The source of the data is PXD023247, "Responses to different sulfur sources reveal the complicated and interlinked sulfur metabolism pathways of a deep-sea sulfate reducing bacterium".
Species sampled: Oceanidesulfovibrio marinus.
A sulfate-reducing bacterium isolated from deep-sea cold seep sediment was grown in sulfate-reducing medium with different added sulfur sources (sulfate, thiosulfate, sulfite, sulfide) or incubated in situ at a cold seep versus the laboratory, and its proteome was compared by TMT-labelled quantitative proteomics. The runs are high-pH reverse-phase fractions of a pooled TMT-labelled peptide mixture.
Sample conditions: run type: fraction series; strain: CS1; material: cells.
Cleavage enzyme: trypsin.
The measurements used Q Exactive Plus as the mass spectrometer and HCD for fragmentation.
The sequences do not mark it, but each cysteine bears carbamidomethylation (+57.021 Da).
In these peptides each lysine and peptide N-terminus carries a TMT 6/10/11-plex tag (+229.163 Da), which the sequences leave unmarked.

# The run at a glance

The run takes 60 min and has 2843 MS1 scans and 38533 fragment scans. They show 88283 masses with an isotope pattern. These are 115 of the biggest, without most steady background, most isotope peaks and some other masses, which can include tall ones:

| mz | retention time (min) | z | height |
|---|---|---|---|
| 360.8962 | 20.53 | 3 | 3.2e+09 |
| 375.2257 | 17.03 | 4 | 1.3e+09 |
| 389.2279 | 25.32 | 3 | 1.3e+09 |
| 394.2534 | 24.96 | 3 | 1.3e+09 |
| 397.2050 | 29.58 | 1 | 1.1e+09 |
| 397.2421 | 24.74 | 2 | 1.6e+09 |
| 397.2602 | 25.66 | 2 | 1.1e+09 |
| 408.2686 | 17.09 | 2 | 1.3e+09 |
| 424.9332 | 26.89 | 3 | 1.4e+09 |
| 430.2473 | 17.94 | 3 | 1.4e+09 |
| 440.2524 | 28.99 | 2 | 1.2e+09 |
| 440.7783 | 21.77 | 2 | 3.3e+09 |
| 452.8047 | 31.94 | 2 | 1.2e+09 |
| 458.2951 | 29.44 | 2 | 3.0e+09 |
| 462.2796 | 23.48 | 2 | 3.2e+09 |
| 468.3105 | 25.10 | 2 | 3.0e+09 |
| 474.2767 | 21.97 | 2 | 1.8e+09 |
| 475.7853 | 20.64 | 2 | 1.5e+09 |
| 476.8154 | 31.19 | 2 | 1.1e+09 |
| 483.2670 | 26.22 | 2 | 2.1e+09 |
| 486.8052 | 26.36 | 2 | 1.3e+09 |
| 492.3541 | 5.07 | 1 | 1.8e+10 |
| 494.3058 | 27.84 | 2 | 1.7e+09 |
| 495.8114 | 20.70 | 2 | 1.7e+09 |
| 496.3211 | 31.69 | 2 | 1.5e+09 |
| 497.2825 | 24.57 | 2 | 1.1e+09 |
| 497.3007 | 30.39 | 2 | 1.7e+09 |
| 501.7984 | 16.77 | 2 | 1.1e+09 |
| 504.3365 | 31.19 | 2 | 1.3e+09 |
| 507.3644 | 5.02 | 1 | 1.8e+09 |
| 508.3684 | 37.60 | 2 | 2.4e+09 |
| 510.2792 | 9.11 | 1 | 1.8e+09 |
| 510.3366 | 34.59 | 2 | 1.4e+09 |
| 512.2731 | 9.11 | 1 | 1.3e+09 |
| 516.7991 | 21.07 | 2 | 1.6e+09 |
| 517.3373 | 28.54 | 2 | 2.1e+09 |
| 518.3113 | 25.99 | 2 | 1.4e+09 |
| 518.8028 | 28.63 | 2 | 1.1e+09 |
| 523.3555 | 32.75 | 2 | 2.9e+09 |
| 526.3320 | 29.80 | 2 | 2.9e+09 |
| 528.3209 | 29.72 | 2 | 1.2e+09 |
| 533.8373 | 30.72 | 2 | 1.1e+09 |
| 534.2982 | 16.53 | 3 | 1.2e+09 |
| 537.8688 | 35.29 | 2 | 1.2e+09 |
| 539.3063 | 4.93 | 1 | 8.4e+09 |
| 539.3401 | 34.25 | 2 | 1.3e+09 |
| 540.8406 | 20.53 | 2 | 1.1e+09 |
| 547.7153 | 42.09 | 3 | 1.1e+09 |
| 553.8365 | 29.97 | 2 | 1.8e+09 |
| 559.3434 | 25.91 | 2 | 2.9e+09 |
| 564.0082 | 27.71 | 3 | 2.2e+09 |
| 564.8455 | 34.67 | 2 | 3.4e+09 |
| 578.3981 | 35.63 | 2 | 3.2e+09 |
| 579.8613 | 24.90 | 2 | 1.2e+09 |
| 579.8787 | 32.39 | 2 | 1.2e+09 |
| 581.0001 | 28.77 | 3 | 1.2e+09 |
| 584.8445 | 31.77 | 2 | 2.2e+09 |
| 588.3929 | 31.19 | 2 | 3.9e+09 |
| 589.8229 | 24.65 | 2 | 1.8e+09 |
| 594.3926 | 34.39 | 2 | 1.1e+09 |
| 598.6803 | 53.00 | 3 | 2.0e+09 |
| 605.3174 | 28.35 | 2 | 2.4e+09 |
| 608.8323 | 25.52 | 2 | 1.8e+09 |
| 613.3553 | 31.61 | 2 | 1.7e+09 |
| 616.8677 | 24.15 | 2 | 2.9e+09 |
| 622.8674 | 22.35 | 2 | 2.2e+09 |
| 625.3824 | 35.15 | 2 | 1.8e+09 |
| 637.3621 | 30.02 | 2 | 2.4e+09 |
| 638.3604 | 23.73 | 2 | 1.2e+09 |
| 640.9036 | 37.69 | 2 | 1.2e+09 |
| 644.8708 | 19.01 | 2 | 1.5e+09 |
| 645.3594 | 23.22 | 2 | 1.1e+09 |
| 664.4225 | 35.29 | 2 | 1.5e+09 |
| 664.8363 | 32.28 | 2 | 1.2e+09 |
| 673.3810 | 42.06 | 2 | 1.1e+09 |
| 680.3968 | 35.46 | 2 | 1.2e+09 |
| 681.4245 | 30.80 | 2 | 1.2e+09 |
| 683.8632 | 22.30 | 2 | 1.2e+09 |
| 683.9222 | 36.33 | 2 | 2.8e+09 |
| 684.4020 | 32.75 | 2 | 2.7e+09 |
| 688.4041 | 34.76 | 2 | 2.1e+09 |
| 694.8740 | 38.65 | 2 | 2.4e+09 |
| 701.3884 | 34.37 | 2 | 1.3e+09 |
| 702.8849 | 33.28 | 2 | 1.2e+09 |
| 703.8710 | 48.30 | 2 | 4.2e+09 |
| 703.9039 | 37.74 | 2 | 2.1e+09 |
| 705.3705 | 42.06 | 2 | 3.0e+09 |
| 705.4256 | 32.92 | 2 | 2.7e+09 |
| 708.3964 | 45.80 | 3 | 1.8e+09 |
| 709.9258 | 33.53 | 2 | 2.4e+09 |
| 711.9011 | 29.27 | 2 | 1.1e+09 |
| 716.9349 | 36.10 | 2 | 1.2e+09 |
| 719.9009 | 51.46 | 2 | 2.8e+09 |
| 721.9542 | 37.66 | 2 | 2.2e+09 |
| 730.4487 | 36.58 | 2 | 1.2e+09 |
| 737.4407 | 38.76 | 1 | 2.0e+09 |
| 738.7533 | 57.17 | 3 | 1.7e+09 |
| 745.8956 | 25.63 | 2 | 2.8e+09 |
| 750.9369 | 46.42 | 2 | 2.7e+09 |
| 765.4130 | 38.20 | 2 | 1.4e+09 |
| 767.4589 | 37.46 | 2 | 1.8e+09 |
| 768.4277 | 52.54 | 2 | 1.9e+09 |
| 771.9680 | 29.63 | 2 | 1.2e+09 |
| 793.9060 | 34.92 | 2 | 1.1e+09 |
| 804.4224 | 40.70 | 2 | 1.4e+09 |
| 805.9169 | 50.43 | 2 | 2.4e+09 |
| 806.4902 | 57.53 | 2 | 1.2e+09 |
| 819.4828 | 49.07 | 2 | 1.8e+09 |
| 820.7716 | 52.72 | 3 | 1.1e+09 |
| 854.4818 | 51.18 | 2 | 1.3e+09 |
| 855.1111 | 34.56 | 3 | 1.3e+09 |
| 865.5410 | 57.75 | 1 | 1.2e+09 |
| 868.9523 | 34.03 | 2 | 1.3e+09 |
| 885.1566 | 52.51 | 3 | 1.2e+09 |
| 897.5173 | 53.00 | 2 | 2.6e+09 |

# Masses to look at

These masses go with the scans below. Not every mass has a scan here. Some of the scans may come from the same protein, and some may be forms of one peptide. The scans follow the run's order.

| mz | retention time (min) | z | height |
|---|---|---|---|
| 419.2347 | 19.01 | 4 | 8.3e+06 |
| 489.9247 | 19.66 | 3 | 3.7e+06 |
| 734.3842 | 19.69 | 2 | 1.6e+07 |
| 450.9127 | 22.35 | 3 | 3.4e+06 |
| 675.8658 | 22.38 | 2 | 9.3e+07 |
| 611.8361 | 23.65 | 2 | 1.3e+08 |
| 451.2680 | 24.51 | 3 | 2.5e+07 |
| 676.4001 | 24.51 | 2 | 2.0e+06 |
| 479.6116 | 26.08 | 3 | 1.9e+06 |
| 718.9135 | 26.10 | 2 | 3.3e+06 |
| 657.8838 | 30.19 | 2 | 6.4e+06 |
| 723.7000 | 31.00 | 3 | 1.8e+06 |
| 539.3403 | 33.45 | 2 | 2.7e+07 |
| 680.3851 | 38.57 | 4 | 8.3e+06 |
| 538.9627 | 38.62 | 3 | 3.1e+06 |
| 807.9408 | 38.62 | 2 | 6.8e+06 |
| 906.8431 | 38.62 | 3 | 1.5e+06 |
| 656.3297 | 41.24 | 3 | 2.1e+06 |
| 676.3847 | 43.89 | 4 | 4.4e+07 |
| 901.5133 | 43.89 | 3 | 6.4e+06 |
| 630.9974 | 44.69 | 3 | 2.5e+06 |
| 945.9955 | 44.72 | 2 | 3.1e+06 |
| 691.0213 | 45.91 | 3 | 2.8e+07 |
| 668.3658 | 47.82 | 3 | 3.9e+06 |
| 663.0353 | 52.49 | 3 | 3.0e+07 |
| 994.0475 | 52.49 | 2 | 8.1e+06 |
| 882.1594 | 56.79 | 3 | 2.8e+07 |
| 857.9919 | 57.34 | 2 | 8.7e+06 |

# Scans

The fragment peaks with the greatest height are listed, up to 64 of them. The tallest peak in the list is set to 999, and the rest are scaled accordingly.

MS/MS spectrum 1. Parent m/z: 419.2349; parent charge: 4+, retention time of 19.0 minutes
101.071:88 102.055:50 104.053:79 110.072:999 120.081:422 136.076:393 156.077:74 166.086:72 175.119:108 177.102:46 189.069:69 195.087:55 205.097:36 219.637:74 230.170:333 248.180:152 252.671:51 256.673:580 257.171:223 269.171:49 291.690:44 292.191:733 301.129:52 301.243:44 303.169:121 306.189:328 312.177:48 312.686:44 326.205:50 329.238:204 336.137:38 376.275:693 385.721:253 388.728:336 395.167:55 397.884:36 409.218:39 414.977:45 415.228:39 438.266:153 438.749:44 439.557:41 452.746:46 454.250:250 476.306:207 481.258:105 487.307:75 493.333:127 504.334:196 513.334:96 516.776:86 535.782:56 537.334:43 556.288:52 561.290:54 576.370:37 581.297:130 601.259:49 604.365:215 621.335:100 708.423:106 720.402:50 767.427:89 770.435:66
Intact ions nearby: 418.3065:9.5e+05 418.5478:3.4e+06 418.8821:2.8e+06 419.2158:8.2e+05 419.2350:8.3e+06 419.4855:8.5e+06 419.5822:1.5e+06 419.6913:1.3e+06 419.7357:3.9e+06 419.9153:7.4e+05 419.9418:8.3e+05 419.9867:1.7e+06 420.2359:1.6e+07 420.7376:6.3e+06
Peak annotations: 376.28 -> y1 +K | 513.33 -> y2 +H | 257.17 -> y2^2 | 770.44 -> y5 +GAE | 385.72 -> y5^2 | 454.25 -> y6^2 +H | 303.17 -> y6^3 | 535.78 -> y7^2 +Y | 329.24 -> b1 +V | 476.31 -> b2 +F | 604.37 -> b3 +Q | 767.43 -> b4 +Y | 452.75 -> b5^2 +H | 481.26 -> b6^2 +G | 516.78 -> b7^2 +A | 581.30 -> b8^2 +E | 312.69 -> y3-H2O^2 | 301.24 -> a1 | 576.37 -> a3 | 414.98 -> prec-NH3^4 | 195.09 -> internal HG | 301.13 -> internal YH | 395.17 -> internal HGAE | 101.07 -> imm. Q | 102.06 -> imm. E | 110.07 -> imm. H | 120.08 -> imm. F | 136.08 -> imm. Y | 230.17 -> tag ion | 415.23 -> prec-NH3^4 isotope
Peptide call: VFQYHGAEHK - confident

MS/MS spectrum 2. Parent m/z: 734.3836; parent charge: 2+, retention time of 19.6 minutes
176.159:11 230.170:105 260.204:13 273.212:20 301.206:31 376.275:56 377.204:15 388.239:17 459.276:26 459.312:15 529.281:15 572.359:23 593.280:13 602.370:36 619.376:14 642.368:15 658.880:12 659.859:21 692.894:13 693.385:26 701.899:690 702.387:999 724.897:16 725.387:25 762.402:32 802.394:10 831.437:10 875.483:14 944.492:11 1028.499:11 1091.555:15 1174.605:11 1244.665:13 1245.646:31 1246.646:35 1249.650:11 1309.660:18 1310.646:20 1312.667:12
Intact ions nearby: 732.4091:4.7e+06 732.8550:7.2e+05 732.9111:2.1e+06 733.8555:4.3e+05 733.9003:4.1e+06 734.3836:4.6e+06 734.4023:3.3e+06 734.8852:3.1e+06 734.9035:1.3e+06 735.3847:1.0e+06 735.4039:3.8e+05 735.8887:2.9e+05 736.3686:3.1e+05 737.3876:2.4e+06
Peak annotations: 376.28 -> y1 +K | 602.37 -> y3 +PE | 762.40 -> y4 +C | 875.48 -> y5 +I | 1091.56 -> y7 +SE | 377.20 -> b1 +M[Oxidation] | 593.28 -> b3 +SE | 529.28 -> b3-CH4SO | 642.37 -> b4-CH4SO | 802.39 -> b5-CH4SO | 702.39 -> prec-CH4SO^2 | 230.17 -> tag ion
Peptide call: M[Oxidation]SEICPEK - probable

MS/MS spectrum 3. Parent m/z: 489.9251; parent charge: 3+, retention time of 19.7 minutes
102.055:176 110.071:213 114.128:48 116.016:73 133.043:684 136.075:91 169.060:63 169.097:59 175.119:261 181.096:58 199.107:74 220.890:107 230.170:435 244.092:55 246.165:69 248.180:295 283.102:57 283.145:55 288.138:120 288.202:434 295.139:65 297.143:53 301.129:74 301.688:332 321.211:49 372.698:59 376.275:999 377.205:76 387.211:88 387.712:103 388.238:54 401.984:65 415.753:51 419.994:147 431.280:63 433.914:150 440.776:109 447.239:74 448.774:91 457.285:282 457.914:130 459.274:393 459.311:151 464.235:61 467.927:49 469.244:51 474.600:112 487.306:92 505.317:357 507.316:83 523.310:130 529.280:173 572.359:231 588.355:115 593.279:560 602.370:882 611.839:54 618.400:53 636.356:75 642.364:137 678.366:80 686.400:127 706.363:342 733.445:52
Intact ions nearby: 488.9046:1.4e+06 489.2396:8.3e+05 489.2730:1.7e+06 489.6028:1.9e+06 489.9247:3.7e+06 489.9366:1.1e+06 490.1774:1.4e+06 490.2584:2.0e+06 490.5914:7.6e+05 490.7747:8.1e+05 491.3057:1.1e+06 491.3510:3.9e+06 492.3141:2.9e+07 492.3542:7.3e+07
Same neutral mass as scan 2, in a different charge state and at about the same time. Shared peaks include scan 2's b1, b3, y1 and y3.
Peak annotations: 376.28 -> y1 +K | 505.32 -> y2 +E | 602.37 -> y3 +P | 301.69 -> y3^2 | 377.21 -> b1 +M[Oxidation] | 464.24 -> b2 +S | 593.28 -> b3 +E | 706.36 -> b4 +I | 487.31 -> y2-H2O | 372.70 -> y4-H2O^2 | 529.28 -> b3-CH4SO | 642.36 -> b4-CH4SO | 678.37 -> a4 | 102.06 -> imm. E | 133.04 -> imm. C(cam) | 230.17 -> tag ion
Peptide call: M[Oxidation]SEICPEK - confident

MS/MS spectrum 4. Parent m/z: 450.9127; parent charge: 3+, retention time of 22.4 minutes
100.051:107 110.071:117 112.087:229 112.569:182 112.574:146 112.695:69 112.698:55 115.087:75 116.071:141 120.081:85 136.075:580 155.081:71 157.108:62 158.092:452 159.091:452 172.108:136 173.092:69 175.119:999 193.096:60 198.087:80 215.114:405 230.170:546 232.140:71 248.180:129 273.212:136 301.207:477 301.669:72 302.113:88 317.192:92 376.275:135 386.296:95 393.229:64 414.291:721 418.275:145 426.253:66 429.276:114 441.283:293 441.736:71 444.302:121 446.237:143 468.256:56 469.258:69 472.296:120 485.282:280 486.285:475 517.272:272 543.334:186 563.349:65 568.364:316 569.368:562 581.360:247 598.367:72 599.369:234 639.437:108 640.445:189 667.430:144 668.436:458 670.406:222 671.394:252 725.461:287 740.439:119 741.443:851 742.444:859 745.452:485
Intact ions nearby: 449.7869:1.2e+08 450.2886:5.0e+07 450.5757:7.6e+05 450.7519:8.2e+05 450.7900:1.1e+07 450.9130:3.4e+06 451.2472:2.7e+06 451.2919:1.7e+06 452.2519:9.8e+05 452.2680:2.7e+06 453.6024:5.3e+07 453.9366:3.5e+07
Peak annotations: 175.12 -> y1 +R | 317.19 -> y3 +AA | 446.24 -> y4 +E | 517.27 -> y5 +A | 472.30 -> b2 +EI | 543.33 -> b3 +A | 671.39 -> b5 +AG | 157.11 -> y1-H2O | 158.09 -> y1-NH3 | 444.30 -> a2 | 112.09 -> imm. R-NH3 | 136.08 -> imm. Y | 230.17 -> tag ion
Peptide call: EIAAGYAEAAR - confident

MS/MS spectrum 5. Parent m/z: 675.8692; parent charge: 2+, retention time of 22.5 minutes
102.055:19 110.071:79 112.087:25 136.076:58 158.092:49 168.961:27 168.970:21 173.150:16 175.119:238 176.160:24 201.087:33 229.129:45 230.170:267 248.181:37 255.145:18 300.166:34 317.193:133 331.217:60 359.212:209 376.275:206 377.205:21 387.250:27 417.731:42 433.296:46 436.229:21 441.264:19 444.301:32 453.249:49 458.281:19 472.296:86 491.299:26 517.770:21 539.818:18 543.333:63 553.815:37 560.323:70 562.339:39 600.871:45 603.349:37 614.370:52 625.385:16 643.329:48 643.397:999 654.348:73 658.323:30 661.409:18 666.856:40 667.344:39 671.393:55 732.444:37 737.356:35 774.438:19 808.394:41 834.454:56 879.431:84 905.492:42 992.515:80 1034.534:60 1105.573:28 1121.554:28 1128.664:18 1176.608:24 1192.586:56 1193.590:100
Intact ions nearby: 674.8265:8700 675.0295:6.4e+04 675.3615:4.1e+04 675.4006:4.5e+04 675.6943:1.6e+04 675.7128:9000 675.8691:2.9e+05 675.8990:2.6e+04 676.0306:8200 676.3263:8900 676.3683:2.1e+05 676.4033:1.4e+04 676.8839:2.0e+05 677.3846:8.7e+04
Same neutral mass as scan 4, in a different charge state and at about the same time. Recurring here: scan 4's b2, b3, b5, y1 and y3.
Peak annotations: 175.12 -> y1 +R | 317.19 -> y3 +AA | 737.36 -> y7 | 808.39 -> y8 +A | 879.43 -> y9 +A | 992.52 -> y10 +I | 359.21 -> b1 +E | 472.30 -> b2 +I | 543.33 -> b3 +A | 614.37 -> b4 +A | 671.39 -> b5 +G | 834.45 -> b6 +Y | 905.49 -> b7 +A | 1034.53 -> b8 +E | 1105.57 -> b9 +A | 1176.61 -> b10 +A | 158.09 -> y1-NH3 | 229.13 -> y2-NH3 | 300.17 -> y3-NH3 | 331.22 -> a1 | 444.30 -> a2 | 643.40 -> a5 | 666.86 -> prec-H2O^2 | 667.34 -> prec-NH3^2 | 102.06 -> imm. E | 112.09 -> imm. R-NH3 | 136.08 -> imm. Y | 230.17 -> tag ion
Peptide call: EIAAGYAEAAR - probable

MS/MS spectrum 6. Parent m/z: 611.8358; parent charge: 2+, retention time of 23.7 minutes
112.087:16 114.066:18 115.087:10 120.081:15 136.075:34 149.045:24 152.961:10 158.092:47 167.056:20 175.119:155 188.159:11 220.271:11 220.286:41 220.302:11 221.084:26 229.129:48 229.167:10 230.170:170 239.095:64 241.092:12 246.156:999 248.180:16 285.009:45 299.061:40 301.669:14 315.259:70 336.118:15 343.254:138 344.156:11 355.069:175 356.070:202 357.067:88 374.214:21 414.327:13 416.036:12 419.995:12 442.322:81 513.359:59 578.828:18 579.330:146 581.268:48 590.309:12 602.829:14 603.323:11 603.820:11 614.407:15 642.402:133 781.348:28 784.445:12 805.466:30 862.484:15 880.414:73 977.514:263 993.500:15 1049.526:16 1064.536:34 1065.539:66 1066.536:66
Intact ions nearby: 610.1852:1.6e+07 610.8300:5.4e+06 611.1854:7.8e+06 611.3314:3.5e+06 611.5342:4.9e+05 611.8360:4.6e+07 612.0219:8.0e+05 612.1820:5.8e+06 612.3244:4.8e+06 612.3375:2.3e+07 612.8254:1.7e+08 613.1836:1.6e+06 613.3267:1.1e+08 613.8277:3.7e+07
Peak annotations: 175.12 -> y1 +R | 246.16 -> y2 +A | 581.27 -> y5 +YGD | 781.35 -> y7 +AE | 880.41 -> y8 +V | 343.25 -> b1 +I | 442.32 -> b2 +V | 513.36 -> b3 +A | 642.40 -> b4 +E | 805.47 -> b5 +Y | 862.48 -> b6 +G | 977.51 -> b7 +D | 158.09 -> y1-NH3 | 229.13 -> y2-NH3 | 344.16 -> y3-NH3 | 315.26 -> a1 | 414.33 -> a2 | 614.41 -> a4 | 602.83 -> prec-H2O^2 | 603.32 -> prec-NH3^2 | 336.12 -> internal YGD | 112.09 -> imm. R-NH3 | 136.08 -> imm. Y | 230.17 -> tag ion | 603.82 -> prec-NH3^2 isotope
Peptide call: IVAEYGDAR - confident

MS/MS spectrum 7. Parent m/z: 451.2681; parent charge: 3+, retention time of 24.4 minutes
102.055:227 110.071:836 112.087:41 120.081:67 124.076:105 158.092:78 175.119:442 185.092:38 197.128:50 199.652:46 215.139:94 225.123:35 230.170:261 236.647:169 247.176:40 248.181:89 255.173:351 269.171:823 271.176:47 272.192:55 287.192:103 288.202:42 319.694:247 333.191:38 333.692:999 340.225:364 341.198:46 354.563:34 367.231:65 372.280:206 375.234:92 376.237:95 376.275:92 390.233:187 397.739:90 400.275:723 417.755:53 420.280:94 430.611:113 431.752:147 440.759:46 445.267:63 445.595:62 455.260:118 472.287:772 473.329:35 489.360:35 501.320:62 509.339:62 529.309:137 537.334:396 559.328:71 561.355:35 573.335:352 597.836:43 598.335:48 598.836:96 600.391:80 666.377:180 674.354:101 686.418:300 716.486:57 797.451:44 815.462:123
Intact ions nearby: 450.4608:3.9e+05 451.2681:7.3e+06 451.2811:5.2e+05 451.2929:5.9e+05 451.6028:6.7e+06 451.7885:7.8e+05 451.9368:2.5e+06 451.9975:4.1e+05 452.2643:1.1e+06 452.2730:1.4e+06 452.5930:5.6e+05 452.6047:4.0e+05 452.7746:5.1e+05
Peak annotations: 175.12 -> y1 +R | 288.20 -> y2 +I | 375.23 -> y3 +S | 472.29 -> y4 +P | 236.65 -> y4^2 | 573.34 -> y5 +T | 686.42 -> y6 +L | 815.46 -> y7 +E | 287.19 -> b1 +G | 400.28 -> b2 +I | 537.33 -> b3 +H | 269.17 -> b3^2 | 666.38 -> b4 +E | 333.69 -> b4^2 | 390.23 -> b5^2 +L | 440.76 -> b6^2 +T | 158.09 -> y1-NH3 | 271.18 -> y2-NH3 | 455.26 -> y4-NH3 | 797.45 -> y7-H2O | 431.75 -> b6-H2O^2 | 372.28 -> a2 | 509.34 -> a3 | 445.27 -> prec-H2O^3 | 445.60 -> prec-NH3^3 | 185.09 -> internal PS | 197.13 -> internal LT-H2O | 215.14 -> internal LT | 102.06 -> imm. E | 110.07 -> imm. H | 112.09 -> imm. R-NH3 | 230.17 -> tag ion
Peptide call: GIHELTPSIR - confident

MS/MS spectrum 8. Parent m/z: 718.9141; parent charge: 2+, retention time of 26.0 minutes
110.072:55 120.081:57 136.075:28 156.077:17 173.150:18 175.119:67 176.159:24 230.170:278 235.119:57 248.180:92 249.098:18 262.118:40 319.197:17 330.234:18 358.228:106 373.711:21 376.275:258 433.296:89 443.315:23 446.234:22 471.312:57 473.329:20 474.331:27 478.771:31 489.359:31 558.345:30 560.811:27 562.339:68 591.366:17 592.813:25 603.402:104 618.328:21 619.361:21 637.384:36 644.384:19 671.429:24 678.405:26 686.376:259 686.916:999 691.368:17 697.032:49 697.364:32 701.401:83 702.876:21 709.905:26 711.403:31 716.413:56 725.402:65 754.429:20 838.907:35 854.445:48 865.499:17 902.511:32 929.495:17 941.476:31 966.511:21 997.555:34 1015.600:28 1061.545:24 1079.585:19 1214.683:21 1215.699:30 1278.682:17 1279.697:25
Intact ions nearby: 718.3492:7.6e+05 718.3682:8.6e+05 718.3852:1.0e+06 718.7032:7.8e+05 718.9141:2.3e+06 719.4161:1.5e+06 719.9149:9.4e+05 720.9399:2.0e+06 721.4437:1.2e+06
Peak annotations: 376.28 -> y1 +K | 619.36 -> y3 +QD | 966.51 -> y6 +SLM[Oxidation] | 1079.59 -> y7 +I | 358.23 -> b1 +Q | 471.31 -> b2 +I | 558.35 -> b3 +S | 671.43 -> b4 +L | 1061.55 -> b7 +M[Oxidation]QD | 902.51 -> y6-CH4SO | 1015.60 -> y7-CH4SO | 929.50 -> b6-NH3 | 997.56 -> b7-CH4SO | 330.23 -> a1 | 443.32 -> a2 | 686.92 -> prec-CH4SO^2 | 709.91 -> prec-H2O^2 | 230.17 -> tag ion
Peptide call: QISLM[Oxidation]QDK - confident

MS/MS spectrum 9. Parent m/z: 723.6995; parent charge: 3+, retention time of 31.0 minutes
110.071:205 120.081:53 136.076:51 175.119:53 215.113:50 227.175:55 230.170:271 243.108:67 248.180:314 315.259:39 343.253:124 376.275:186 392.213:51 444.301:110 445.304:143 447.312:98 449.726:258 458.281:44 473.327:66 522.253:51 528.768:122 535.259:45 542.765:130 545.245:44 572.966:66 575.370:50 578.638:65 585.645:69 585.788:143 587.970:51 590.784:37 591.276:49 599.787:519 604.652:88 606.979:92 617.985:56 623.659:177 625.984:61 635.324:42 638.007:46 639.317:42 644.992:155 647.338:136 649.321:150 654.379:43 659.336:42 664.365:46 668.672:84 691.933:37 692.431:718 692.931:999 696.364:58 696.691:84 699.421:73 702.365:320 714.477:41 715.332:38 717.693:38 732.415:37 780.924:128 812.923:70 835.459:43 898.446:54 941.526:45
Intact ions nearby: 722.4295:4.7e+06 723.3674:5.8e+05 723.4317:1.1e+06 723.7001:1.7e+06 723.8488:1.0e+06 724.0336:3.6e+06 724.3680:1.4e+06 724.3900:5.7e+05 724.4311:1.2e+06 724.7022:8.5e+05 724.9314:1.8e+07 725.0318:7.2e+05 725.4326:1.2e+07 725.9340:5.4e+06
Peak annotations: 376.28 -> y1 +K | 447.31 -> y2 +A | 664.37 -> y4 +GC | 458.28 -> b2 +VE | 941.53 -> b7 | 647.34 -> y4-NH3 | 702.37 -> prec-CH4SO^3 | 717.69 -> prec-H2O^3 | 230.17 -> tag ion
Peptide call: VELANANISGCM[Oxidation]GCAK - possible

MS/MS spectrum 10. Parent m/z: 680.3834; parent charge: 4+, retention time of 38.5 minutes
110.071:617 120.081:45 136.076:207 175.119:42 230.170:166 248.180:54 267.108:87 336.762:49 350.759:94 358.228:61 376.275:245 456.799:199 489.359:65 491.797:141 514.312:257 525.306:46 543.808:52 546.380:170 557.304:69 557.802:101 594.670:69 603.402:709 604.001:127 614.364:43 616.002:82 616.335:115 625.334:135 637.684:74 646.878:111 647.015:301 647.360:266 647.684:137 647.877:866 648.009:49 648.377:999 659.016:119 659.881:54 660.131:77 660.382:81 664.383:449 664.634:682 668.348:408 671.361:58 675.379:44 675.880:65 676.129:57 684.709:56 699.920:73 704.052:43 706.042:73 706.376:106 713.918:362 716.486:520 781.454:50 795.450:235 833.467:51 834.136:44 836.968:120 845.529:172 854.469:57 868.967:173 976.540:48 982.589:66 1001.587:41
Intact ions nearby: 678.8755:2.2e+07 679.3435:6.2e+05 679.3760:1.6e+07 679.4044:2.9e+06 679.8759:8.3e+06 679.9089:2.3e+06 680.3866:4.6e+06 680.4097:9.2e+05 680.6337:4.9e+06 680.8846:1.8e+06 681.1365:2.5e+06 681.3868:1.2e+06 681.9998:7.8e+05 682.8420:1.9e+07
Peak annotations: 376.28 -> y1 +K | 489.36 -> y2 +L | 546.38 -> y3 +G | 603.40 -> y4 +G | 716.49 -> y5 +I | 845.53 -> y6 +E | 982.59 -> y7 +H | 491.80 -> y7^2 | 350.76 -> b2^2 +KL | 456.80 -> b4^2 +PD | 514.31 -> b5^2 +D | 713.92 -> b9^2 | 795.45 -> b10^2 +Y | 868.97 -> b11^2 +M[Oxidation] | 625.33 -> b12^3 +H | 668.35 -> b13^3 +E | 706.04 -> b14^3 +I | 664.38 -> prec-CH4SO^4 | 675.88 -> prec-H2O^4 | 676.13 -> prec-NH3^4 | 267.11 -> internal HE | 110.07 -> imm. H | 136.08 -> imm. Y | 230.17 -> tag ion | 664.63 -> prec-CH4SO^4 isotope | 706.38 -> b14^3 isotope
Peptide call: KLPDDLSAQYM[Oxidation]HEIGGLK - confident

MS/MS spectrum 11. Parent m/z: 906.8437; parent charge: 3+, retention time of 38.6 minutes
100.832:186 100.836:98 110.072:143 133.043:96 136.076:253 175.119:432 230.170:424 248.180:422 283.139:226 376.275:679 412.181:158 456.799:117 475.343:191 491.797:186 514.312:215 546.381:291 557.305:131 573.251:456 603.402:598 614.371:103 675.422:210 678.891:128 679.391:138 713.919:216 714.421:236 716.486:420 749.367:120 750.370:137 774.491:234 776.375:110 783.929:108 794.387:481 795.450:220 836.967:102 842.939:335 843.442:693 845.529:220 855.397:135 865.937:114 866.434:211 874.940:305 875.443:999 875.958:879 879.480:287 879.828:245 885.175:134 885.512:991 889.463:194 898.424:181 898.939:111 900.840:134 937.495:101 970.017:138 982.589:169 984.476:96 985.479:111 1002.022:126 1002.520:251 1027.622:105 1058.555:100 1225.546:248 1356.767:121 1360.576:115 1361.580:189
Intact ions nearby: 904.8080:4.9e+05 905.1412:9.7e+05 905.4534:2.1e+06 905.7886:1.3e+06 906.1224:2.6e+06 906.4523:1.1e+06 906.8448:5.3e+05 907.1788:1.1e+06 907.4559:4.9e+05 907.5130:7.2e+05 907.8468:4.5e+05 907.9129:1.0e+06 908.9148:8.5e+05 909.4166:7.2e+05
Same neutral mass as scan 10, in a different charge state and at about the same time. Recurring here: that scan's b10^2, y1, y3, y4, y5, y6, y7 and y7^2.
Peak annotations: 376.28 -> y1 +K | 546.38 -> y3 +GL | 603.40 -> y4 +G | 716.49 -> y5 +I | 845.53 -> y6 +E | 982.59 -> y7 +H | 491.80 -> y7^2 | 456.80 -> b4^2 | 1027.62 -> b5 +D | 514.31 -> b5^2 | 614.37 -> b7^2 +LS | 713.92 -> b9^2 +AQ | 795.45 -> b10^2 +Y | 937.50 -> b12^2 +M[Oxidation]H | 1002.02 -> b13^2 +E | 1058.56 -> b14^2 +I | 885.51 -> prec-CH4SO^3 | 900.84 -> prec-H2O^3 | 110.07 -> imm. H | 136.08 -> imm. Y | 230.17 -> tag ion | 714.42 -> b9^2 isotope | 1002.52 -> b13^2 isotope
Peptide call: KLPDDLSAQYM[Oxidation]HEIGGLK - confident

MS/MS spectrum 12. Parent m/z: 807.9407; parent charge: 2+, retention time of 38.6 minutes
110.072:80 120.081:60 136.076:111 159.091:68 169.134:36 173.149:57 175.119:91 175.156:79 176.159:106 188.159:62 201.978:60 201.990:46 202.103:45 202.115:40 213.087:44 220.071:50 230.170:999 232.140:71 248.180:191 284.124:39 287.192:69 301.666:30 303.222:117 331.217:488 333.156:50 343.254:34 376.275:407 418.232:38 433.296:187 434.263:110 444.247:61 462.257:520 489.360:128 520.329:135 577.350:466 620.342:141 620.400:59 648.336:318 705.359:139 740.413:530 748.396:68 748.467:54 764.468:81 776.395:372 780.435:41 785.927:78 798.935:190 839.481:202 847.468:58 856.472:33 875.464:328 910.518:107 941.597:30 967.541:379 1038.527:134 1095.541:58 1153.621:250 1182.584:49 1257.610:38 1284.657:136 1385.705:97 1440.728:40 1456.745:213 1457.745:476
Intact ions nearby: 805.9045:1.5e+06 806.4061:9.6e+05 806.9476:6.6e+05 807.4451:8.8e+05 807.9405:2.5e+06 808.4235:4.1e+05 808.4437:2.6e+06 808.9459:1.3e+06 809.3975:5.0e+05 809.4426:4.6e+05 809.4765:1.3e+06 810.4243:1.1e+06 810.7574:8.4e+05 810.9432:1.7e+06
Peak annotations: 376.28 -> y1 +K | 433.30 -> y2 +G | 520.33 -> y3 +S | 577.35 -> y4 +G | 740.41 -> y5 +Y | 839.48 -> y6 +V | 910.52 -> y7 +A | 967.54 -> y8 +G | 1153.62 -> y9 +W | 1284.66 -> y10 +M | 331.22 -> b1 +T | 462.26 -> b2 +M | 648.34 -> b3 +W | 705.36 -> b4 +G | 776.40 -> b5 +A | 875.46 -> b6 +V | 1038.53 -> b7 +Y | 1095.54 -> b8 +G | 1182.58 -> b9 +S | 444.25 -> b2-H2O | 303.22 -> a1 | 434.26 -> a2 | 620.34 -> a3 | 748.40 -> a5 | 847.47 -> a6 | 798.94 -> prec-H2O^2 | 136.08 -> imm. Y | 159.09 -> imm. W | 230.17 -> tag ion
Peptide call: TMWGAVYGSGK - confident

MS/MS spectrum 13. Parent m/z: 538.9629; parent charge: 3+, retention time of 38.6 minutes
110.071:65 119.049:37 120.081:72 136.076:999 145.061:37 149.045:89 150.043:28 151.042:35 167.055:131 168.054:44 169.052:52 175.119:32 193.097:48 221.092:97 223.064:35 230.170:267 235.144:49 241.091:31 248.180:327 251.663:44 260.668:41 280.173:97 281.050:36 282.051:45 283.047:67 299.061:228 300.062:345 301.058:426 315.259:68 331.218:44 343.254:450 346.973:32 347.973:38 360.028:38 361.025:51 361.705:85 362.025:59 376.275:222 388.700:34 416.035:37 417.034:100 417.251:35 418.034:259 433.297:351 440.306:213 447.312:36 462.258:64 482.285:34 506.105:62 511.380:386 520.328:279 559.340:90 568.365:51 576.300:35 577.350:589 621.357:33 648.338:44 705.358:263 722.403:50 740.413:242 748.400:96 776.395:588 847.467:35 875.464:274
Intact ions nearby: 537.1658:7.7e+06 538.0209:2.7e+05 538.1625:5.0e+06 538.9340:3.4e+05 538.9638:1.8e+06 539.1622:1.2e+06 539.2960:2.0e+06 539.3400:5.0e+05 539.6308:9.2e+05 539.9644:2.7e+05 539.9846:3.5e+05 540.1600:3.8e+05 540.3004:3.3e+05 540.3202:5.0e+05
Same neutral mass as scan 12, at another charge and at about the same time. The peaks in common include that scan's b4, b5, b6, y1, y2, y3, y4 and y5.
Peak annotations: 376.28 -> y1 +K | 433.30 -> y2 +G | 520.33 -> y3 +S | 260.67 -> y3^2 | 577.35 -> y4 +G | 740.41 -> y5 +Y | 331.22 -> b1 +T | 462.26 -> b2 +M | 648.34 -> b3 +W | 705.36 -> b4 +G | 776.40 -> b5 +A | 875.46 -> b6 +V | 251.66 -> y3-H2O^2 | 559.34 -> y4-H2O | 280.17 -> y4-H2O^2 | 722.40 -> y5-H2O | 361.71 -> y5-H2O^2 | 748.40 -> a5 | 847.47 -> a6 | 145.06 -> internal GS | 193.10 -> internal YG-CO | 221.09 -> internal YG | 136.08 -> imm. Y | 230.17 -> tag ion
Peptide call: TMWGAVYGSGK - confident

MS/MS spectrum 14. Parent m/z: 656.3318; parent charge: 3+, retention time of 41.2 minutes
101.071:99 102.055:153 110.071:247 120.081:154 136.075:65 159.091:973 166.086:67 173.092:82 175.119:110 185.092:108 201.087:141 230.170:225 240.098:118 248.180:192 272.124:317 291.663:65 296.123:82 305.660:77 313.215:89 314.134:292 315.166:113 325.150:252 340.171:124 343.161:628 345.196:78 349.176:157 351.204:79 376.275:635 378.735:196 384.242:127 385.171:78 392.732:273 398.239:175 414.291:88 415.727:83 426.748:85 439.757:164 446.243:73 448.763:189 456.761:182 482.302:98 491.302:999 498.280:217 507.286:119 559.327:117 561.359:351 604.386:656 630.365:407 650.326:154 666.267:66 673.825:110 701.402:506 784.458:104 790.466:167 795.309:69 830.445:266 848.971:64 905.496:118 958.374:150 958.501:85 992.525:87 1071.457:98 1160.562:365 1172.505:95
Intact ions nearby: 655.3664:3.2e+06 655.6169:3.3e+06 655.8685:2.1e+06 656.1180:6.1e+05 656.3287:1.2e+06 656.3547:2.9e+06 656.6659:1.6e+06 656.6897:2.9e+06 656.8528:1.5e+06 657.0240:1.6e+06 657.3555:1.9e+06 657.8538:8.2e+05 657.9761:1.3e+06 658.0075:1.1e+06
Peak annotations: 175.12 -> y1 +R | 666.27 -> y5 | 795.31 -> y6 +E | 958.37 -> y7 +Y | 1071.46 -> y8 +L | 1172.51 -> y9 +T | 414.29 -> b2 +AL | 561.36 -> b3 +F | 398.24 -> b5^2 +PH | 448.76 -> b6^2 +T | 439.76 -> b6-H2O^2 | 650.33 -> prec-H2O^3 | 102.06 -> imm. E | 110.07 -> imm. H | 120.08 -> imm. F | 136.08 -> imm. Y | 230.17 -> tag ion
Peptide call: ALFPHTLYEMCAER - confident

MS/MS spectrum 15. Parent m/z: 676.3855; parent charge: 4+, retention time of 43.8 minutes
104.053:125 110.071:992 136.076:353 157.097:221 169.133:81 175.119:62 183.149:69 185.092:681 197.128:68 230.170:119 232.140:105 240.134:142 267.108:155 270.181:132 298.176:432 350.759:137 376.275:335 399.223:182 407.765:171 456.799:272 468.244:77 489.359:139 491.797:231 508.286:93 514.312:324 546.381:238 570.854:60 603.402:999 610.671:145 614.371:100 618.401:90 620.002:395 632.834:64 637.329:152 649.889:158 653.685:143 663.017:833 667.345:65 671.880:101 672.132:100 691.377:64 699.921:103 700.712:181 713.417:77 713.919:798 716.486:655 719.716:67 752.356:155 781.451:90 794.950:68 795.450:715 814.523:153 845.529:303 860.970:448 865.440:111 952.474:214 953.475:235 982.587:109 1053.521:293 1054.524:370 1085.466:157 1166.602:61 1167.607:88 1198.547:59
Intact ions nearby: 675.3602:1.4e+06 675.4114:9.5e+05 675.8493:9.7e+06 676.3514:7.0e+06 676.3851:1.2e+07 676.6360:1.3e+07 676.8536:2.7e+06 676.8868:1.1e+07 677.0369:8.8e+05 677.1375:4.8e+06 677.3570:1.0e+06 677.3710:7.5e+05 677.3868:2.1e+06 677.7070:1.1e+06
Compared with scan 10, the neutral mass is about 15.99 Da lighter. The peaks in common include scan 10's y1, y2, y3, y4, y5, y6, y7 and y7^2. Shifted by that mass, divided by the ion's charge: scan 10's b11^2 to 860.97, b12^3 to 620.00, b13^3 to 663.02, b14^3 to 700.71.
Peak annotations: 376.28 -> y1 +K | 489.36 -> y2 +L | 546.38 -> y3 +G | 603.40 -> y4 +G | 716.49 -> y5 +I | 845.53 -> y6 +E | 982.59 -> y7 +H | 491.80 -> y7^2 | 953.48 -> y15^2 | 350.76 -> b2^2 +KL | 456.80 -> b4^2 +PD | 514.31 -> b5^2 +D | 570.85 -> b6^2 +L | 614.37 -> b7^2 +S | 649.89 -> b8^2 +A | 713.92 -> b9^2 +Q | 795.45 -> b10^2 +Y | 860.97 -> b11^2 +M | 620.00 -> b12^3 +H | 663.02 -> b13^3 +E | 700.71 -> b14^3 +I | 719.72 -> b15^3 +G | 671.88 -> prec-H2O^4 | 672.13 -> prec-NH3^4 | 267.11 -> internal HE | 104.05 -> imm. M | 110.07 -> imm. H | 136.08 -> imm. Y | 230.17 -> tag ion
Peptide call: KLPDDLSAQYMHEIGGLK - confident

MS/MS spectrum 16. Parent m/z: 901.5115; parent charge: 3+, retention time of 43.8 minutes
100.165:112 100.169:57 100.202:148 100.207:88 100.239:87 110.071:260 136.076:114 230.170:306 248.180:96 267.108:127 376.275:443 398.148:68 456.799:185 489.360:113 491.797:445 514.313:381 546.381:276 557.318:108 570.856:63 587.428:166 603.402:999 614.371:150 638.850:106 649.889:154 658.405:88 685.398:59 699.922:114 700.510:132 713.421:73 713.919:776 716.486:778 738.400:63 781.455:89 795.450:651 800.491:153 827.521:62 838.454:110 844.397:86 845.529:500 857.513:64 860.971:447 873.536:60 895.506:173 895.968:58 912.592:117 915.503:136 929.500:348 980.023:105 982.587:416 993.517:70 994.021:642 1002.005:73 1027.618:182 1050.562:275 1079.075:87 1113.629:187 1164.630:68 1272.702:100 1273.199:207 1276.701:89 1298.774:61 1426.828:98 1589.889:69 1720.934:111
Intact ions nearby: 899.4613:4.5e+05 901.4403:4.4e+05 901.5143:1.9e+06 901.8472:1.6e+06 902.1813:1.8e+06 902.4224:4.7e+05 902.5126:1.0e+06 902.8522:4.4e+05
Same neutral mass as scan 15, in a different charge state and at about the same time. The peaks in common include scan 15's y1, y2, y3, y4, y5, y6, y7 and y7^2.
Peak annotations: 376.28 -> y1 +K | 489.36 -> y2 +L | 546.38 -> y3 +G | 603.40 -> y4 +G | 716.49 -> y5 +I | 845.53 -> y6 +E | 982.59 -> y7 +H | 491.80 -> y7^2 | 1113.63 -> y8 +M | 557.32 -> y8^2 | 1276.70 -> y9 +Y | 638.85 -> y9^2 | 738.40 -> y11^2 +AQ | 838.45 -> y13^2 +LS | 895.97 -> y14^2 +D | 1002.01 -> y16^2 +PD | 587.43 -> b1 +K | 700.51 -> b2 +L | 912.59 -> b4 +PD | 456.80 -> b4^2 | 1027.62 -> b5 +D | 514.31 -> b5^2 | 570.86 -> b6^2 +L | 614.37 -> b7^2 +S | 1298.77 -> b8 +A | 649.89 -> b8^2 | 1426.83 -> b9 +Q | 713.92 -> b9^2 | 1589.89 -> b10 +Y | 795.45 -> b10^2 | 1720.93 -> b11 +M | 860.97 -> b11^2 | 929.50 -> b12^2 +H | 994.02 -> b13^2 +E | 1050.56 -> b14^2 +I | 1079.08 -> b15^2 +G | 827.52 -> y6-H2O | 895.51 -> prec-H2O^3 | 267.11 -> internal HE | 398.15 -> internal MHE | 110.07 -> imm. H | 136.08 -> imm. Y | 230.17 -> tag ion
Peptide call: KLPDDLSAQYMHEIGGLK - confident

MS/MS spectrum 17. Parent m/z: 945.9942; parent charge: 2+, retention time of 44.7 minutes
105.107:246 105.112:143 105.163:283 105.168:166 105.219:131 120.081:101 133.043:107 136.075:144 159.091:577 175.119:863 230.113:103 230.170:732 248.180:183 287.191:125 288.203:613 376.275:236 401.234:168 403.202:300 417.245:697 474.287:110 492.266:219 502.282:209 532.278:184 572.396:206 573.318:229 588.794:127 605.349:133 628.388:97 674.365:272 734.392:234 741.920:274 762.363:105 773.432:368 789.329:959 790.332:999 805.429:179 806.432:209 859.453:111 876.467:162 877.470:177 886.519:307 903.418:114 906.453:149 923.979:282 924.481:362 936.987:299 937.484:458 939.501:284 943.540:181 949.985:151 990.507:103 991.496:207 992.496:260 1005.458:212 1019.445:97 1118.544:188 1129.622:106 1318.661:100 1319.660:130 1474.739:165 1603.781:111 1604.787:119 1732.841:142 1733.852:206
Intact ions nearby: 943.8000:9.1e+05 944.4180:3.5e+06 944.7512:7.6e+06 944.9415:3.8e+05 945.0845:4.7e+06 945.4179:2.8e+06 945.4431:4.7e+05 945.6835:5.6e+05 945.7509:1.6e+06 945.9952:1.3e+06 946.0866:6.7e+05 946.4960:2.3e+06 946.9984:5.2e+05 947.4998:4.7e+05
Peak annotations: 175.12 -> y1 +R | 288.20 -> y2 +L | 417.25 -> y3 +E | 762.36 -> y6 +TED | 1005.46 -> y8 +GW | 1118.54 -> y9 +L | 1318.66 -> y11 +TV | 1604.79 -> y14 +NTA | 287.19 -> b1 +G | 401.23 -> b2 +N | 502.28 -> b3 +T | 573.32 -> b4 +A | 674.37 -> b5 +T | 773.43 -> b6 +V | 886.52 -> b7 +L | 943.54 -> b8 +G | 1129.62 -> b9 +W | 1474.74 -> b12 +TED | 1603.78 -> b13 +E | 474.29 -> a3 | 936.99 -> prec-H2O^2 | 937.48 -> prec-NH3^2 | 159.09 -> imm. W | 230.17 -> tag ion | 1319.66 -> y11 isotope
Peptide call: GNTATVLGWTEDELR - confident
Further peaks fit a co-eluting peptide: FDIEAADTTQCWM[Oxidation]DIPCEGGNR (3+), giving 403.20 -> y4 | 492.27 -> b2 | 605.35 -> b3 | 734.39 -> b4 | 789.33 -> y7 | 805.43 -> b5 | 876.47 -> b6 | 991.50 -> b7

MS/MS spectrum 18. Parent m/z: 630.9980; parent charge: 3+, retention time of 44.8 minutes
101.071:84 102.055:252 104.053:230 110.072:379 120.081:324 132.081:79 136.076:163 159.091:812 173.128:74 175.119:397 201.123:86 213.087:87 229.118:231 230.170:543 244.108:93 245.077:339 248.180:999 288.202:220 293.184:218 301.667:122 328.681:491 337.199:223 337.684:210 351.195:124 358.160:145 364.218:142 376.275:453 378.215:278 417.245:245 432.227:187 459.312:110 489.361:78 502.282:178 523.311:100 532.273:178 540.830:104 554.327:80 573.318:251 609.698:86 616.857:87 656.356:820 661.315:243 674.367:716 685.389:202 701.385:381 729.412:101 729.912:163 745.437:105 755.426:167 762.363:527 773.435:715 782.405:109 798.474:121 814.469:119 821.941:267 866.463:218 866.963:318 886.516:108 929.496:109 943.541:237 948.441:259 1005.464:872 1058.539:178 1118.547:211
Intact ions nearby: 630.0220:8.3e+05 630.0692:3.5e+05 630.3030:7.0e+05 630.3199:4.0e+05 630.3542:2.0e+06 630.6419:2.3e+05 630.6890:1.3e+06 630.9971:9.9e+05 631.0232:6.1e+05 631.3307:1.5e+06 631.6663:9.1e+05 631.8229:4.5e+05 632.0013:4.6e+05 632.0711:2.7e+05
The same neutral mass as scan 17, at another charge and at about the same time. Shared peaks include that scan's b7, b8, y1, y2, y3, y6, y8 and y9.
Peak annotations: 175.12 -> y1 +R | 288.20 -> y2 +L | 417.25 -> y3 +E | 532.27 -> y4 +D | 661.32 -> y5 +E | 762.36 -> y6 +T | 948.44 -> y7 +W | 1005.46 -> y8 +G | 1118.55 -> y9 +L | 502.28 -> b3 +GNT | 573.32 -> b4 +A | 674.37 -> b5 +T | 773.44 -> b6 +V | 886.52 -> b7 +L | 943.54 -> b8 +G | 656.36 -> b5-H2O | 755.43 -> b6-H2O | 745.44 -> a6 | 173.13 -> internal TV-CO | 201.12 -> internal TV | 244.11 -> internal GW | 245.08 -> internal ED | 358.16 -> internal DEL | 102.06 -> imm. E | 159.09 -> imm. W | 230.17 -> tag ion
Peptide call: GNTATVLGWTEDELR - confident

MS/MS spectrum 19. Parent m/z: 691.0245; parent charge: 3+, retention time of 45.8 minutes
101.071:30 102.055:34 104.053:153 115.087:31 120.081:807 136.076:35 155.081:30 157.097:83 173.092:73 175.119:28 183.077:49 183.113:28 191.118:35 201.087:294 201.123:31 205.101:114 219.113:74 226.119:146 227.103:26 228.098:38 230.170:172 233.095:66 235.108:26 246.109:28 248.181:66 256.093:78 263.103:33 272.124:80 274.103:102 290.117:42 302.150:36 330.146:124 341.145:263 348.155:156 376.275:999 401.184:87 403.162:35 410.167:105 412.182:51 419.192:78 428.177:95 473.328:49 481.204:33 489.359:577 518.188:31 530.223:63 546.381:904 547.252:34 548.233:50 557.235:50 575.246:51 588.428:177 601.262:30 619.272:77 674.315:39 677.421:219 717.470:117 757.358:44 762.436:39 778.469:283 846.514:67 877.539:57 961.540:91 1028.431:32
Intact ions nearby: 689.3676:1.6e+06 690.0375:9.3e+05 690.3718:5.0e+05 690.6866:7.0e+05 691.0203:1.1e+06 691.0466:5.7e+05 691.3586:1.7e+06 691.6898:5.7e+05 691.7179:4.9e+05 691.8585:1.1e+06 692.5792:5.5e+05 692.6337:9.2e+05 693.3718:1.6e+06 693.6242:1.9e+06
Peak annotations: -
Peptide call: unidentified

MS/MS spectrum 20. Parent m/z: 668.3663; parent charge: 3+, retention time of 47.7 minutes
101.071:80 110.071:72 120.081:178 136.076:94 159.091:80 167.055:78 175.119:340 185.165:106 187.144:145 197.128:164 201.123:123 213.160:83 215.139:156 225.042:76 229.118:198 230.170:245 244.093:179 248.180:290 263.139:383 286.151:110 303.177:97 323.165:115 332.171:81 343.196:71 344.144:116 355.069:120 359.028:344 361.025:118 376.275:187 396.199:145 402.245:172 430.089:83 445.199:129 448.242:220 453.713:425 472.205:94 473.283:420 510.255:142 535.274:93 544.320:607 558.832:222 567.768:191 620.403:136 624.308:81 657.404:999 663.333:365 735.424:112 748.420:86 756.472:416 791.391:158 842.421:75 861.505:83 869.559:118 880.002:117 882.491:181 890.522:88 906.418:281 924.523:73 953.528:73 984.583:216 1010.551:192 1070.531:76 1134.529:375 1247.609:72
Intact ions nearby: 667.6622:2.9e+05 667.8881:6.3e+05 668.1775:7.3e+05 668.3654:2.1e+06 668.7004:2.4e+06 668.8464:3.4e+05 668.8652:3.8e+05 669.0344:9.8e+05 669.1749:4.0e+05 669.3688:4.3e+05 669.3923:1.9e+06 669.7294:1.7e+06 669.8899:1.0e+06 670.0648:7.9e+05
Peak annotations: 175.12 -> y1 +R | 303.18 -> y2 +Q | 402.25 -> y3 +V | 473.28 -> y4 +A | 544.32 -> y5 +A | 657.40 -> y6 +I | 756.47 -> y7 +V | 869.56 -> y8 +L | 984.58 -> y9 +D | 448.24 -> b2 +AM[Oxidation] | 535.27 -> b3 +S | 663.33 -> b4 +Q | 791.39 -> b5 +Q | 906.42 -> b6 +D | 1134.53 -> b8 +LD | 1247.61 -> b9 +L | 286.15 -> y2-NH3 | 842.42 -> b6-CH4SO | 1070.53 -> b8-CH4SO | 185.17 -> internal LV-CO | 201.12 -> internal DL-CO | 213.16 -> internal LV | 229.12 -> internal DL | 244.09 -> internal QD | 344.14 -> internal DLD | 472.21 -> internal QDLD | 101.07 -> imm. Q | 230.17 -> tag ion
Peptide call: AM[Oxidation]SQQDLDLVIAAVQR - confident

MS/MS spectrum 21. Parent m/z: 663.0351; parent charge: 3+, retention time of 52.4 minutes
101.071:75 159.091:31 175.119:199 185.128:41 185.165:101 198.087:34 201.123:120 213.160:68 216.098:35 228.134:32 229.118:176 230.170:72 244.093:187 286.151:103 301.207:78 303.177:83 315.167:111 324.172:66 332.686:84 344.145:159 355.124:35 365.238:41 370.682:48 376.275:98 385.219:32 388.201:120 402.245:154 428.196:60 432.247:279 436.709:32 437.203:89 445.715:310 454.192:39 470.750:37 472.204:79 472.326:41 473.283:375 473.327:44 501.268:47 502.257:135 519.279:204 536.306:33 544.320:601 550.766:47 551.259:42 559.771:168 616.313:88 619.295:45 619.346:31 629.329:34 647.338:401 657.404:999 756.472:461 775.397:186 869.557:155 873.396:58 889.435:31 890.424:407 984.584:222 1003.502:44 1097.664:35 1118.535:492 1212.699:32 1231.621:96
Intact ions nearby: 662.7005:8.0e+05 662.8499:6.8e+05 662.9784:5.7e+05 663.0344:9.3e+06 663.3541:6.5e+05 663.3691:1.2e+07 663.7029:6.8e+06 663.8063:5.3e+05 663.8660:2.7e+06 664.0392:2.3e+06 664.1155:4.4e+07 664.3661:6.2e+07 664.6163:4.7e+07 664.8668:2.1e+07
Relative to scan 20, the neutral mass is about 15.99 Da lighter. The peaks in common include that scan's y2, y3, y4, y5, y6, y7, y8 and y9. Moved by the same mass: scan 20's b2 to 432.25, b3 to 519.28, b4 to 647.34, b5 to 775.40, b6 to 890.42.
Peak annotations: 175.12 -> y1 +R | 303.18 -> y2 +Q | 402.25 -> y3 +V | 473.28 -> y4 +A | 544.32 -> y5 +A | 657.40 -> y6 +I | 756.47 -> y7 +V | 869.56 -> y8 +L | 984.58 -> y9 +D | 1097.66 -> y10 +L | 1212.70 -> y11 +D | 301.21 -> b1 +A | 432.25 -> b2 +M | 519.28 -> b3 +S | 647.34 -> b4 +Q | 775.40 -> b5 +Q | 890.42 -> b6 +D | 1003.50 -> b7 +L | 1118.54 -> b8 +D | 1231.62 -> b9 +L | 286.15 -> y2-NH3 | 385.22 -> y3-NH3 | 501.27 -> b3-H2O | 629.33 -> b4-H2O | 873.40 -> b6-NH3 | 619.35 -> a4 | 185.13 -> internal IA | 185.17 -> internal LV-CO | 198.09 -> internal SQ-H2O | 201.12 -> internal DL-CO | 213.16 -> internal LV | 216.10 -> internal SQ | 228.13 -> internal VQ | 229.12 -> internal DL | 244.09 -> internal QD | 344.15 -> internal DLD | 472.20 -> internal QDLD | 101.07 -> imm. Q | 230.17 -> tag ion
Peptide call: AMSQQDLDLVIAAVQR - confident

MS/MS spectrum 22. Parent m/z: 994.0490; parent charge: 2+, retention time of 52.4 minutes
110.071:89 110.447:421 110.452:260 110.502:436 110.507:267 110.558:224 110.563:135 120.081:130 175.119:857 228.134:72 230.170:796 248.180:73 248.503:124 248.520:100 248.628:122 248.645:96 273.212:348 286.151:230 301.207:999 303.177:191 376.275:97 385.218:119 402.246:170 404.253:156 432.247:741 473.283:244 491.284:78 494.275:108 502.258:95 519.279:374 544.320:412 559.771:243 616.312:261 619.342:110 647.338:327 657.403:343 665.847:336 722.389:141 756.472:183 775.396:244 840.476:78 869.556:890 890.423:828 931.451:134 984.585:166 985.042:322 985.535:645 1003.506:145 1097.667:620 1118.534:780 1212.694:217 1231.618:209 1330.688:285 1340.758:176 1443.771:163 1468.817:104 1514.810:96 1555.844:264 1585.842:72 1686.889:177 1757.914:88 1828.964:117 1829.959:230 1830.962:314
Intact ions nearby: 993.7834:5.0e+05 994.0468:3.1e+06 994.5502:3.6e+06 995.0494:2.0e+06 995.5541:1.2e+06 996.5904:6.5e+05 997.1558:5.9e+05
Same neutral mass as scan 21, in a different charge state and at about the same time. Recurring here: scan 21's y4, y5, y6, y7, y8, y9, y10 and y11.
Peak annotations: 175.12 -> y1 +R | 303.18 -> y2 +Q | 402.25 -> y3 +V | 473.28 -> y4 +A | 544.32 -> y5 +A | 657.40 -> y6 +I | 756.47 -> y7 +V | 869.56 -> y8 +L | 984.59 -> y9 +D | 1097.67 -> y10 +L | 1212.69 -> y11 +D | 1340.76 -> y12 +Q | 1468.82 -> y13 +Q | 1555.84 -> y14 +S | 1686.89 -> y15 +M | 301.21 -> b1 +A | 432.25 -> b2 +M | 519.28 -> b3 +S | 647.34 -> b4 +Q | 775.40 -> b5 +Q | 890.42 -> b6 +D | 1003.51 -> b7 +L | 1118.53 -> b8 +D | 1231.62 -> b9 +L | 1330.69 -> b10 +V | 1443.77 -> b11 +I | 1514.81 -> b12 +A | 1585.84 -> b13 +A | 286.15 -> y2-NH3 | 385.22 -> y3-NH3 | 273.21 -> a1 | 404.25 -> a2 | 491.28 -> a3 | 619.34 -> a4 | 985.04 -> prec-H2O^2 | 985.54 -> prec-NH3^2 | 228.13 -> internal VQ | 230.17 -> tag ion
Peptide call: AMSQQDLDLVIAAVQR - confident

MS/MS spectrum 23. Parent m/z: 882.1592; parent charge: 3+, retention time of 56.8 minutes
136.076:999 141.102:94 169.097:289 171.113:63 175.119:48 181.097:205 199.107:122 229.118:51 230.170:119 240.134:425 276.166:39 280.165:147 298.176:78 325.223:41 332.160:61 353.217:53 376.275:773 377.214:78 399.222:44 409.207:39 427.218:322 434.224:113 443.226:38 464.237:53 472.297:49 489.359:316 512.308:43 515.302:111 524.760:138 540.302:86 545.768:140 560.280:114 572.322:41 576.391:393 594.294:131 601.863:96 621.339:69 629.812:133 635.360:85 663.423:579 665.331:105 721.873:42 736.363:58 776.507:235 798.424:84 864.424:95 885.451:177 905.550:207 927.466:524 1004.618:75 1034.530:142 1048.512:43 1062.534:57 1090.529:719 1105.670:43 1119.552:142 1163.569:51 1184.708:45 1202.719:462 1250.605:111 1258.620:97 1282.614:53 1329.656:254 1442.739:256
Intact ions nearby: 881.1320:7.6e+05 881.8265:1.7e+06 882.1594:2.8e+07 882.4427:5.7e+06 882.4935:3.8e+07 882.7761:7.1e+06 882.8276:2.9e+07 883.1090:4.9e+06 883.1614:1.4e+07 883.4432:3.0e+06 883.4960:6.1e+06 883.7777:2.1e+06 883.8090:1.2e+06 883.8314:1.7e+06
Peak annotations: 376.28 -> y1 +K | 489.36 -> y2 +I | 576.39 -> y3 +S | 663.42 -> y4 +S | 776.51 -> y5 +L | 905.55 -> y6 +E | 1004.62 -> y7 +V | 1105.67 -> y8 +T | 1202.72 -> y9 +P | 601.86 -> y9^2 | 472.30 -> b2 +LE | 635.36 -> b3 +Y | 798.42 -> b4 +Y | 927.47 -> b5 +E | 1090.53 -> b6 +Y | 1258.62 -> b8 +PA | 1329.66 -> b9 +A | 1442.74 -> b10 +L | 1184.71 -> y9-H2O | 1062.53 -> a6 | 141.10 -> internal PA-CO | 169.10 -> internal PA | 171.11 -> internal PT-CO | 181.10 -> internal PT-H2O | 199.11 -> internal PT | 229.12 -> internal VE | 240.13 -> internal PAA | 280.17 -> internal PTV-H2O | 298.18 -> internal PTV | 332.16 -> internal YPA | 353.22 -> internal PAAL | 427.22 -> internal PTVE | 540.30 -> internal PTVEL | 136.08 -> imm. Y | 230.17 -> tag ion
Peptide call: LEYYEYPAALPTVELSSIK - confident

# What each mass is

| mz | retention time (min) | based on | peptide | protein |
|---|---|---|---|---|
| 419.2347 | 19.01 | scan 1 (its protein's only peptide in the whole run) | VFQYHGAEHK | DUF1385 domain-containing protein (A0A6P1ZB33) (rests on one peptide) |
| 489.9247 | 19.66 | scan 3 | M[Oxidation]SEICPEK | Rhodanese domain-containing protein (A0A6P1ZHS7) |
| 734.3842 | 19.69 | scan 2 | M[Oxidation]SEICPEK | Rhodanese domain-containing protein (A0A6P1ZHS7) |
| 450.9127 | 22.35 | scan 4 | EIAAGYAEAAR | Polyprenyl synthetase family protein (A0A6P1ZGX3) |
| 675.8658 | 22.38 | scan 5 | EIAAGYAEAAR | Polyprenyl synthetase family protein (A0A6P1ZGX3) |
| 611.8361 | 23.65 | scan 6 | IVAEYGDAR | Polyprenyl synthetase family protein (A0A6P1ZGX3) |
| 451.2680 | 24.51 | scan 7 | GIHELTPSIR | Uncharacterized protein (A0A6P1ZBJ6) |
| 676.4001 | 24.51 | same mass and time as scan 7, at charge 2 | GIHELTPSIR | Uncharacterized protein (A0A6P1ZBJ6) |
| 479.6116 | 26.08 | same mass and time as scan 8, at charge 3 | QISLM[Oxidation]QDK | Flavodoxin family protein (A0ABX6NCJ3) |
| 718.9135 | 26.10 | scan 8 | QISLM[Oxidation]QDK | Flavodoxin family protein (A0ABX6NCJ3) |
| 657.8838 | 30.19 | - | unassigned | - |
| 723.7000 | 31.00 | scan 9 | VELANANISGCM[Oxidation]GCAK (only a guess) | Flavodoxin family protein (A0ABX6NCJ3), if the peptide is right |
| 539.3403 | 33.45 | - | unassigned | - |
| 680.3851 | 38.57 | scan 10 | KLPDDLSAQYM[Oxidation]HEIGGLK | Uncharacterized protein (A0A6P1ZBJ6) |
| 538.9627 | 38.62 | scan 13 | TMWGAVYGSGK | Rhodanese domain-containing protein (A0A6P1ZHS7) |
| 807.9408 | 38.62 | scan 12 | TMWGAVYGSGK | Rhodanese domain-containing protein (A0A6P1ZHS7) |
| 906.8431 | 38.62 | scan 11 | KLPDDLSAQYM[Oxidation]HEIGGLK | Uncharacterized protein (A0A6P1ZBJ6) |
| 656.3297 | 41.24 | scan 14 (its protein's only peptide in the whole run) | ALFPHTLYEMCAER | dTDP-4-dehydrorhamnose reductase (A0ABX6NAM6) (rests on one peptide) |
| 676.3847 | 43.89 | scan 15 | KLPDDLSAQYMHEIGGLK | Uncharacterized protein (A0A6P1ZBJ6) |
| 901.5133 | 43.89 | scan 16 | KLPDDLSAQYMHEIGGLK | Uncharacterized protein (A0A6P1ZBJ6) |
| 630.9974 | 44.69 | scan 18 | GNTATVLGWTEDELR | Flavodoxin family protein (A0ABX6NCJ3) |
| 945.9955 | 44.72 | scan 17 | GNTATVLGWTEDELR | Flavodoxin family protein (A0ABX6NCJ3) |
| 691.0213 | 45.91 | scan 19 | unassigned | - |
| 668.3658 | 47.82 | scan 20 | AM[Oxidation]SQQDLDLVIAAVQR | Polyprenyl synthetase family protein (A0A6P1ZGX3) |
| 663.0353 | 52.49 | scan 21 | AMSQQDLDLVIAAVQR | Polyprenyl synthetase family protein (A0A6P1ZGX3) |
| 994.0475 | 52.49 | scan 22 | AMSQQDLDLVIAAVQR | Polyprenyl synthetase family protein (A0A6P1ZGX3) |
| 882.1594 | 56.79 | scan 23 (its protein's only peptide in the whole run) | LEYYEYPAALPTVELSSIK | CBS domain-containing protein (A0A6P1ZJS4) (rests on one peptide) |
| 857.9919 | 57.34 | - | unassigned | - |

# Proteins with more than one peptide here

- Scans 2, 3, 12 and 13: 2 peptides of Rhodanese domain-containing protein (DQK91_09835, A0A6P1ZHS7). These scans cover residues 57-64 and 283-293 of its 316 residues.
- Scans 4, 5, 6, 20, 21 and 22: 3 peptides of Polyprenyl synthetase family protein (DQK91_13885, A0A6P1ZGX3). These scans cover residues 119-127, 283-298 and 310-320 of its 347 residues.
- Scans 7, 10, 11, 15 and 16: 2 peptides of Uncharacterized protein (DQK91_19975, A0A6P1ZBJ6). These scans cover residues 80-107 of its 116 residues.
- Scans 8, 17 and 18: 2 peptides of Flavodoxin family protein (E8L03_04890, A0ABX6NCJ3). These scans cover residues 14-28 and 115-122 of its 188 residues. Scan 9 may belong here too.